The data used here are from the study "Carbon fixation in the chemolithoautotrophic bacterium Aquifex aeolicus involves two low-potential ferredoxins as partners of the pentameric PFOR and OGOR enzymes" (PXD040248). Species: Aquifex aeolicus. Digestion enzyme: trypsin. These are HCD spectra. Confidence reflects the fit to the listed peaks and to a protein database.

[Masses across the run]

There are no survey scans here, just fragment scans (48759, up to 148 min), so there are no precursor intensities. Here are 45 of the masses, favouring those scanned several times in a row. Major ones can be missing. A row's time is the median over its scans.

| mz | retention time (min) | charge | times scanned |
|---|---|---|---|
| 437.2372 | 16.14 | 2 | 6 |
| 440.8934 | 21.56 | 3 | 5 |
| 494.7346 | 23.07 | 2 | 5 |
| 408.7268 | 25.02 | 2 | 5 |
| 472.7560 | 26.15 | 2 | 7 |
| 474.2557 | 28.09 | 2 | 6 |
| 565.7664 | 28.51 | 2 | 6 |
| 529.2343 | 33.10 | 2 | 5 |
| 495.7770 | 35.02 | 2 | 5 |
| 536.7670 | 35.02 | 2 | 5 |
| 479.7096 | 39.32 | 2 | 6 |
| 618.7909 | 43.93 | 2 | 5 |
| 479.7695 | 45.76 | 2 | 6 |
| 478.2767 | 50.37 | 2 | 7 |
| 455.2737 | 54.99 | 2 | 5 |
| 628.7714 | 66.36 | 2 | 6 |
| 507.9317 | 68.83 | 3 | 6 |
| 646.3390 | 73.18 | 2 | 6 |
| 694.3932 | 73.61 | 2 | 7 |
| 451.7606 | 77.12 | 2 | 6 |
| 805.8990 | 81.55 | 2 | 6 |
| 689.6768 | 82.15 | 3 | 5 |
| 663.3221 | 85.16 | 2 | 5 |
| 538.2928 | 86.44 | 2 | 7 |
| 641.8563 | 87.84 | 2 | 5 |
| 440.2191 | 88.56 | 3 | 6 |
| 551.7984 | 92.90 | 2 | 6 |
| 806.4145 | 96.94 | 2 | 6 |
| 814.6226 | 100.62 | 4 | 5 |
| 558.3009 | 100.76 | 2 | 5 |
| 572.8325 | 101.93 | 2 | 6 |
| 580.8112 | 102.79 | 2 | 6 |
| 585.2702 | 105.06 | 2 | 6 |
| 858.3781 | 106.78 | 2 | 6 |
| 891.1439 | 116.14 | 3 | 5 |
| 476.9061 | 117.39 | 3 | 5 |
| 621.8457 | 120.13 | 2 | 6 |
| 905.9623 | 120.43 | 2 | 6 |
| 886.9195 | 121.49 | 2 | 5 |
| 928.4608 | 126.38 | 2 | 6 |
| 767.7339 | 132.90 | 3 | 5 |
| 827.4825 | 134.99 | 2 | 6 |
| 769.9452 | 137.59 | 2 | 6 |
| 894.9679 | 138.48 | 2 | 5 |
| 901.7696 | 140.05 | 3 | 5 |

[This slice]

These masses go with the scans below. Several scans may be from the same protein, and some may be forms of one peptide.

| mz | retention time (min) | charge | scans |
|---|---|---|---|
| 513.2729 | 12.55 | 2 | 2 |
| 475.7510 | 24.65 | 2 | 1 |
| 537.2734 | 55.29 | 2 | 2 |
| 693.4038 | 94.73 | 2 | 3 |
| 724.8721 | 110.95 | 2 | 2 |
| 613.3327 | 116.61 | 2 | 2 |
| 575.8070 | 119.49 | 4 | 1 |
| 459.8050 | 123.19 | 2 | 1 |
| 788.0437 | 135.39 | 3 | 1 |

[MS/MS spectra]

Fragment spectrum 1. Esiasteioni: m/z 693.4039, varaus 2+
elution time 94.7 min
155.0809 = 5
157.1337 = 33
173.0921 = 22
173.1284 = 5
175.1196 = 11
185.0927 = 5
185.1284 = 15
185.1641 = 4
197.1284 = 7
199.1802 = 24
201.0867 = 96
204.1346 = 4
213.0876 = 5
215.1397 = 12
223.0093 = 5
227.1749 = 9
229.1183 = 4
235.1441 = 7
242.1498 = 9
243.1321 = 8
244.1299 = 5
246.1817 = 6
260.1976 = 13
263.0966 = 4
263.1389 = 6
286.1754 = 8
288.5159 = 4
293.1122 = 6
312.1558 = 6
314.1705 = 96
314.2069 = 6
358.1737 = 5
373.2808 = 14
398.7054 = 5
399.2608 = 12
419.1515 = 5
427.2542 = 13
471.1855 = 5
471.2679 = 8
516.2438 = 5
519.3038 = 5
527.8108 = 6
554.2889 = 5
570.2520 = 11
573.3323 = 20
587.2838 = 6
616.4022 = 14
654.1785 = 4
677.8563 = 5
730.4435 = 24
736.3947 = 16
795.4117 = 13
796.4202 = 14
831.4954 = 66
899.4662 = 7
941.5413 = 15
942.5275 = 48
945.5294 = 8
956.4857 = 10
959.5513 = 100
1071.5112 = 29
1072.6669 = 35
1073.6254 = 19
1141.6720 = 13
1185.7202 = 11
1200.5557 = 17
ID: AELIQTNSGVLIK
Conf.: firm, 99%
From: Superoxide dismutase [Cu-Zn] 1 (sodC1, O67149)
Ions assigned:
- 173.0921: a2
- 199.1802: int. LI-CO
- 201.0867: b2
- 215.1397: int. EL-CO
- 227.1749: int. LI
- 242.1498: int. IQ
- 243.1321: int. EL
- 244.1299: int. SGV
- 260.1976: y2
- 286.1754: a3
- 314.1705: b3
- 358.1737: int. NSGV
- 373.2808: y3
- 399.2608: a4
- 427.2542: b4
- 527.8108: y10-H2O²⁺
- 616.4022: y6
- 730.4435: y7
- 831.4954: y8
- 941.5413: y9-H2O
- 942.5275: y9-NH3
- 959.5513: y9
- 1185.7202: y11

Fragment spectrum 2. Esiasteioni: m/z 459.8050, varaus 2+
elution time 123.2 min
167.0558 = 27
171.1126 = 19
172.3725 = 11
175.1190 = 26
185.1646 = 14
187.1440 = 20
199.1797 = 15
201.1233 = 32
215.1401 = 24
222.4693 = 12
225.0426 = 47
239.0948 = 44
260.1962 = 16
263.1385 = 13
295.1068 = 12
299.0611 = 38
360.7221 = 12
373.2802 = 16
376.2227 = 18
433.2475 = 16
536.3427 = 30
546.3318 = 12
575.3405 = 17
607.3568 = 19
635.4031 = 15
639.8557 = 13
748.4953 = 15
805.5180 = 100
ID: IGLVYLLK
Conf.: firm, 99%
From: Glutamate ammonia ligase adenylyl-transferase (glnE, O67651)
Ions assigned:
- 171.1126: b2
- 260.1962: y2
- 373.2802: y3
- 376.2227: int. LVY
- 536.3427: y4
- 546.3318: b5
- 748.4953: y6
- 805.5180: y7

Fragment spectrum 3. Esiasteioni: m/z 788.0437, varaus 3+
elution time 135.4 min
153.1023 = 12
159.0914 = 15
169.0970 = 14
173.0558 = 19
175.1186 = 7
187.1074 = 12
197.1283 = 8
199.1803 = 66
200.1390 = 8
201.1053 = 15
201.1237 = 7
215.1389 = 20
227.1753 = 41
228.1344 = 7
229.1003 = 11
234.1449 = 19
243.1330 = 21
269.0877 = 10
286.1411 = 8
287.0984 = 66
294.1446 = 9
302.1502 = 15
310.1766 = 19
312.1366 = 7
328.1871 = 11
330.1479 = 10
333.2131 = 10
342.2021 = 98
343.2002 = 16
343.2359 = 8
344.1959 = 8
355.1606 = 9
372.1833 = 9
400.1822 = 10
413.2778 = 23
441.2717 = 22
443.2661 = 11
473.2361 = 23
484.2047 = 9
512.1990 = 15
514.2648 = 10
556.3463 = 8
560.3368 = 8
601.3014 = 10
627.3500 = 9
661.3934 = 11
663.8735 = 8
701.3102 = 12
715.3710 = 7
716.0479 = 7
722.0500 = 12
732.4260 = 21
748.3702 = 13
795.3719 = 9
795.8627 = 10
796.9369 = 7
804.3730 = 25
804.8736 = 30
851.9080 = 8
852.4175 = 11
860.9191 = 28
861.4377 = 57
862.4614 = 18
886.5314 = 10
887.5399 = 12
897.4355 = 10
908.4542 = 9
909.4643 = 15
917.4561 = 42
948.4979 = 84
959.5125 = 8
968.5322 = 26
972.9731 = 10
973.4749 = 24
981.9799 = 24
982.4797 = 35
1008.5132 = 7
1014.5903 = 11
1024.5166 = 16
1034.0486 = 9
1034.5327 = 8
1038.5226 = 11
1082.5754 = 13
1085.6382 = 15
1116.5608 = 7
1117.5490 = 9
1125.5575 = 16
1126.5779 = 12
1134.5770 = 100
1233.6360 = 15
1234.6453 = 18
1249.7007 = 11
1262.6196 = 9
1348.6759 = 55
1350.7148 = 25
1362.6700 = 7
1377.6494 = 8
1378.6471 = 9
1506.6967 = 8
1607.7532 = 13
ID: DGNLELLTEDHTYLFQYYK
Conf.: firm, 99%
From: PPM-type phosphatase domain-containing protein (aq_933, O67075)
Ions assigned:
- 173.0558: b2
- 269.0877: b3-H2O
- 287.0984: b3
- 310.1766: y2
- 400.1822: b4
- 473.2361: y3
- 512.1990: b5-NH3
- 601.3014: y4
- 748.3702: y5
- 795.3719: y12-H2O²⁺
- 795.8627: y12-NH3²⁺
- 804.3730: y12²⁺
- 804.8736: y12²⁺ 13C
- 851.9080: y13-H2O²⁺
- 852.4175: y13-H2O²⁺ 13C
- 860.9191: y13²⁺
- 908.4542: y14-H2O²⁺
- 917.4561: y14²⁺
- 972.9731: y15-H2O²⁺
- 973.4749: y15-NH3²⁺
- 981.9799: y15²⁺
- 982.4797: y15²⁺ 13C
- 1024.5166: y7
- 1038.5226: y16²⁺
- 1125.5575: y8
- 1262.6196: y9
- 1377.6494: y10
- 1378.6471: y10 13C
- 1506.6967: y11
- 1607.7532: y12
Probable second peptide in the scan: IIDVWSEATNLVSK (2+), giving b2 227.1753, y2 234.1449, y3 333.2131, b3 342.2021, b4 441.2717, y5 560.3368, b5 627.3500, y6 661.3934, y7 732.4260, y9 948.4979, y10 1134.5770, y12 1348.6759

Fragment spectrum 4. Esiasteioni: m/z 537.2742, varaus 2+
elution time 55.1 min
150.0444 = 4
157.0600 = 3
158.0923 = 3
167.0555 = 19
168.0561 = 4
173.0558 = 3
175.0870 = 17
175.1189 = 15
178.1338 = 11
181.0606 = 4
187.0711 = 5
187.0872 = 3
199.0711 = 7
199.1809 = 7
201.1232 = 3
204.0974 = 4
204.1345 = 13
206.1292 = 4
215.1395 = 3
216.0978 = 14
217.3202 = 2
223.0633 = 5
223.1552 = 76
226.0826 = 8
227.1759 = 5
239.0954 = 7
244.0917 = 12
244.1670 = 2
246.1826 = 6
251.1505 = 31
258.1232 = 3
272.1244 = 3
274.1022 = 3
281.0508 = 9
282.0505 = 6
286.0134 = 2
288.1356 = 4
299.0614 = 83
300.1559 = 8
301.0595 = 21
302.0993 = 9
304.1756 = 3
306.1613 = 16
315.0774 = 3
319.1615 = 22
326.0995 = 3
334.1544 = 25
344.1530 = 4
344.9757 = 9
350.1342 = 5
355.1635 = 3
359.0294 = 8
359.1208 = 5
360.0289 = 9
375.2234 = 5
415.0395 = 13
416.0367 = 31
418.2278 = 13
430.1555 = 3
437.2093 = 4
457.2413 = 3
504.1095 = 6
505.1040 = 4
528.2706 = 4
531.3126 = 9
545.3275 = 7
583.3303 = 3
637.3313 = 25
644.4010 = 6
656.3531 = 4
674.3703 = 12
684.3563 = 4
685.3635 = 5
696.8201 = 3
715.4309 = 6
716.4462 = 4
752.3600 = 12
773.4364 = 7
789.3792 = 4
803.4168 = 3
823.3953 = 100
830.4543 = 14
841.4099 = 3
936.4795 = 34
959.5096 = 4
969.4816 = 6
ID: NEDALLVDGK
Conf.: good, 90%
From: PPM-type phosphatase domain-containing protein (aq_933, O67075)
Ions assigned:
- 204.1345: y2
- 216.0978: a2
- 226.0826: b2-H2O
- 244.0917: b2
- 319.1615: y3
- 359.1208: b3
- 418.2278: y4
- 430.1555: b4
- 528.2706: precursor-H2O²⁺
- 531.3126: y5
- 644.4010: y6
- 715.4309: y7
- 830.4543: y8
- 959.5096: y9
Probable second peptide in the scan: HIADYLGER (2+), giving y1 175.1189, b2 251.1505, y5 637.3313, y6 752.3600, y7 823.3953, y8 936.4795

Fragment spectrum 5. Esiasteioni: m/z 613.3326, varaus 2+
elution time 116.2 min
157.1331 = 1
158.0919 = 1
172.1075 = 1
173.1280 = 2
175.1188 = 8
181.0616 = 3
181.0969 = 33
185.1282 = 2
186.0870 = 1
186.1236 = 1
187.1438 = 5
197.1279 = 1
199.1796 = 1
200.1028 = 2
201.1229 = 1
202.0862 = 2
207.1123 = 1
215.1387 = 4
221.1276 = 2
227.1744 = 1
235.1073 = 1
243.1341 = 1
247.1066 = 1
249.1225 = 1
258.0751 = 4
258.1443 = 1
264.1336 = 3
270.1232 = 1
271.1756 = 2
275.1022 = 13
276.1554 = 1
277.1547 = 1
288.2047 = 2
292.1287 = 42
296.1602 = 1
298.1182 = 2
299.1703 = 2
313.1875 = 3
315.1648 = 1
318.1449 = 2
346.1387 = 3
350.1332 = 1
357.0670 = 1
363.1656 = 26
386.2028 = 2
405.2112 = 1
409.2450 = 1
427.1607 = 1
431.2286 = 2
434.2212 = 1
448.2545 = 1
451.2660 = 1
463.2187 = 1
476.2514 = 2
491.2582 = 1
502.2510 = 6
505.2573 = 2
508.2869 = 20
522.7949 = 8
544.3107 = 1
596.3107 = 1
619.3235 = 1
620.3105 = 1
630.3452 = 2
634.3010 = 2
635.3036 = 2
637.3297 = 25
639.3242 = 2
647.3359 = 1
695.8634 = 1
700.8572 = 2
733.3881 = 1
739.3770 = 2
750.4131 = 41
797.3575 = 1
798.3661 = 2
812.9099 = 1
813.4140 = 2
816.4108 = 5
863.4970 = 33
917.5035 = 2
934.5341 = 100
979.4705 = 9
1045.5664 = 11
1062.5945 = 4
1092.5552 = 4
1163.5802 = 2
ID: YQALLEGYLR
Conf.: firm, 99%
From: ATP synthase subunit a (atpB, O66566)
Ions assigned:
- 157.1331: int. AL-CO
- 158.0919: y1-NH3
- 172.1075: int. QA-CO
- 175.1188: y1
- 185.1282: int. AL
- 199.1796: int. LL-CO
- 200.1028: int. QA
- 227.1744: int. LL
- 243.1341: int. LE
- 264.1336: a2
- 271.1756: y2-NH3
- 275.1022: b2-NH3
- 277.1547: int. YL
- 288.2047: y2
- 292.1287: b2
- 313.1875: int. QAL
- 346.1387: b3-NH3
- 350.1332: int. EGY
- 363.1656: b3
- 448.2545: a4
- 451.2660: y3
- 463.2187: int. LEGY
- 476.2514: b4
- 491.2582: y4-NH3
- 508.2869: y4
- 522.7949: y9-H2O²⁺
- 619.3235: y5-H2O
- 637.3297: y5
- 733.3881: y6-NH3
- 750.4131: y6
- 863.4970: y7
- 917.5035: y8-NH3
- 934.5341: y8
- 1045.5664: y9-NH3
- 1062.5945: y9
Probable second peptide in the scan: ITFSINALYGEKPEEK (3+), giving b2 215.1387, y2 276.1554, y4 502.2510, y5 630.3452, y7 816.4108, y8 979.4705, y9 1092.5552

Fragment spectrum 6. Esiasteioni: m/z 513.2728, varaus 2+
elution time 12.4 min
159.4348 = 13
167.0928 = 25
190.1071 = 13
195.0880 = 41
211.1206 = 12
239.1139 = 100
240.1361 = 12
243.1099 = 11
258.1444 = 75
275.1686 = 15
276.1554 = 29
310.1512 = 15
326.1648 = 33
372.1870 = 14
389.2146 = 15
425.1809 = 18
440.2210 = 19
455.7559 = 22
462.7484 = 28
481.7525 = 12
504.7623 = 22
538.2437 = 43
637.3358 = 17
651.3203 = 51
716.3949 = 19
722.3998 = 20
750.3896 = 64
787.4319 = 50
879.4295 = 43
ID: THADIVNQK
Conf.: firm, 99%
From: Superoxide dismutase [Cu-Zn] 1 (sodC1, O67149)
Ions assigned:
- 211.1206: a2
- 239.1139: b2
- 243.1099: int. NQ
- 258.1444: y2-NH3
- 275.1686: y2
- 310.1512: b3
- 372.1870: y3-NH3
- 389.2146: y3
- 425.1809: b4
- 440.2210: b8²⁺
- 462.7484: y8²⁺
- 504.7623: precursor-NH3²⁺
- 637.3358: b6
- 716.3949: y6
- 787.4319: y7
- 879.4295: b8

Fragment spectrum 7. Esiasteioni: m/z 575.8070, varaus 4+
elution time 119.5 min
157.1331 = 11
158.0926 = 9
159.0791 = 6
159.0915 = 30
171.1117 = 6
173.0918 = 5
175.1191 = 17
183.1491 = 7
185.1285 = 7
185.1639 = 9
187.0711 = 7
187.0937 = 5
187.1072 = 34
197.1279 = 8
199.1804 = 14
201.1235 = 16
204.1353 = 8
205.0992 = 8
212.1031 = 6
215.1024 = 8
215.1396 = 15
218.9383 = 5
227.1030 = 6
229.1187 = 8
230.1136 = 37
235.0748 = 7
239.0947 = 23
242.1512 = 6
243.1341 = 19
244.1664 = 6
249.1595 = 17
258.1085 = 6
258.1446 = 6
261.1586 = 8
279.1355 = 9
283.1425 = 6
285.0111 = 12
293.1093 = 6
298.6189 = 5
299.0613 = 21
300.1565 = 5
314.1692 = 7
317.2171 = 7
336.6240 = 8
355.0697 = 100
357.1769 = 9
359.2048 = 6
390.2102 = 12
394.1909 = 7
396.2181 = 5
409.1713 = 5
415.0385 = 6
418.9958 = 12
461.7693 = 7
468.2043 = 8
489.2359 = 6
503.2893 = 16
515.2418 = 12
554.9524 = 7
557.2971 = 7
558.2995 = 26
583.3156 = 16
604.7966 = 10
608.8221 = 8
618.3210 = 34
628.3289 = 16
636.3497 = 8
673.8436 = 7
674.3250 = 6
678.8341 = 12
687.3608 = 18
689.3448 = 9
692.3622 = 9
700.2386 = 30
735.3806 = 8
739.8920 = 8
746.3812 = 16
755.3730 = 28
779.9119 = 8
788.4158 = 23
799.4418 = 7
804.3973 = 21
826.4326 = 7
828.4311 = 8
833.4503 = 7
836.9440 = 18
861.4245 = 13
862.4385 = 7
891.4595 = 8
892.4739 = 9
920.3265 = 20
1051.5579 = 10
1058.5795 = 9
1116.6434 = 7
ID: LEASNLPPNAELAFHIHELGK
Conf.: firm, 99%
From: Superoxide dismutase [Cu-Zn] 1 (sodC1, O67149)
Ions assigned:
- 187.1072: y2-NH3
- 204.1353: y2
- 215.1396: a2
- 243.1341: b2
- 300.1565: int. ELG
- 314.1692: b3
- 317.2171: y3
- 515.2418: b5
- 558.2995: y15³⁺
- 583.3156: y5
- 628.3289: b6
- 739.8920: y13²⁺
- 779.9119: y14-NH3²⁺
- 788.4158: y14²⁺
- 828.4311: y15-NH3²⁺
- 833.4503: y7
- 836.9440: y15²⁺
- 1051.5579: y9
Probable second peptide in the scan: ADAVYPGYGFLSENPK (3+), giving b2 187.0711, y2 244.1664, b3 258.1085, b4 357.1769, y6 687.3608, y8 891.4595

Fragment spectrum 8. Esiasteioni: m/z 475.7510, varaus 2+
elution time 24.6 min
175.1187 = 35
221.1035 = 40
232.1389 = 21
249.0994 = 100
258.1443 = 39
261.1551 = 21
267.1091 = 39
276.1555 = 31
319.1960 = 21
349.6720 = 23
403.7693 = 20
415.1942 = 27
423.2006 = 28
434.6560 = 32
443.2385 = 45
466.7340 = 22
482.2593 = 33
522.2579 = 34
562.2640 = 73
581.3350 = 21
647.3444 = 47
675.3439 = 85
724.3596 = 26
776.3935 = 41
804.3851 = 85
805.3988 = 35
ID: REEFLEK
Conf.: fair, 65%
From: Glutamate ammonia ligase adenylyl-transferase (glnE, O67651), if the peptide is right
Ions assigned:
- 258.1443: y2-H2O
- 276.1555: y2
- 415.1942: b3
- 562.2640: b4
- 647.3444: y5-H2O
- 675.3439: b5
- 776.3935: y6-H2O
- 804.3851: b6

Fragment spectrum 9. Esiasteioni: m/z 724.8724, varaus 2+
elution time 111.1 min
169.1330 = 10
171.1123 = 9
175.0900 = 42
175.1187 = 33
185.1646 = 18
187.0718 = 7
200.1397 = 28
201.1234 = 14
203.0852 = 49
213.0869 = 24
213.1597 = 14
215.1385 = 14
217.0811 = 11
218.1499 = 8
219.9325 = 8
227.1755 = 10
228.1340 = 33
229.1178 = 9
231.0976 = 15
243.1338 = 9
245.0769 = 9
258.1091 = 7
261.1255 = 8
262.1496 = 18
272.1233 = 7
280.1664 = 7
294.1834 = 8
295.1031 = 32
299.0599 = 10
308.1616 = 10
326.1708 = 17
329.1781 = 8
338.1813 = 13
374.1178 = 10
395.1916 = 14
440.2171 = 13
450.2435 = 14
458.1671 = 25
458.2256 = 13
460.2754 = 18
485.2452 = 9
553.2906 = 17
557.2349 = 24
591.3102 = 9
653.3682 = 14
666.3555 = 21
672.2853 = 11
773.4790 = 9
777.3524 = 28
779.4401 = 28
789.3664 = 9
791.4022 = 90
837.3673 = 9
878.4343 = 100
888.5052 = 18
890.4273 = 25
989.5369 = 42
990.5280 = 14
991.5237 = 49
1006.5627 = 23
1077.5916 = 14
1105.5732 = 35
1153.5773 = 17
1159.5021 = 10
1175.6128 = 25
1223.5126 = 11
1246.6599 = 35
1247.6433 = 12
ID: ETLNLSPENLYR
Conf.: firm, 99%
From: Glutamate ammonia ligase adenylyl-transferase (glnE, O67651)
Ions assigned:
- 175.1187: y1
- 213.0869: b2-H2O
- 231.0976: b2
- 326.1708: b3-H2O
- 338.1813: y2
- 440.2171: b4-H2O
- 458.2256: b4
- 553.2906: y9²⁺
- 791.4022: y6
- 878.4343: y7
- 991.5237: y8
- 1105.5732: y9

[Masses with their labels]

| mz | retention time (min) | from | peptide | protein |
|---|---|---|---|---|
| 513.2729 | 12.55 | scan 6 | THADIVNQK | sodC1 |
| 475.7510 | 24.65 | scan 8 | REEFLEK (uncertain) | glnE, if the peptide is right |
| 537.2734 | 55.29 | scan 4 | NEDALLVDGK | PPM-type phosphatase domain-containing protein (O67075) |
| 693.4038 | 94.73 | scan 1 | AELIQTNSGVLIK | sodC1 |
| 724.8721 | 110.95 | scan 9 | ETLNLSPENLYR | glnE |
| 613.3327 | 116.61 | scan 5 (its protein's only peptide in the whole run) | YQALLEGYLR | atpB (rests on one peptide) |
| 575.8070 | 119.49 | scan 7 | LEASNLPPNAELAFHIHELGK | sodC1 |
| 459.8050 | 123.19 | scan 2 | IGLVYLLK | glnE |
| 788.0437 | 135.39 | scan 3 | DGNLELLTEDHTYLFQYYK | PPM-type phosphatase domain-containing protein (O67075) |

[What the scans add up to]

- Scans 1, 6 and 7: 3 peptides of Superoxide dismutase [Cu-Zn] 1 (sodC1, O67149). These scans cover residues 23-31 and 38-71 of its 169 residues.
- Scans 2 and 9: 2 peptides of Glutamate ammonia ligase adenylyl-transferase (glnE, O67651). These scans cover residues 472-483 and 493-500 of its 797 residues. Scan 8 may belong here too.
- Scans 3 and 4: 2 peptides of PPM-type phosphatase domain-containing protein (aq_933, O67075). These scans cover residues 18-27 and 138-156 of its 253 residues.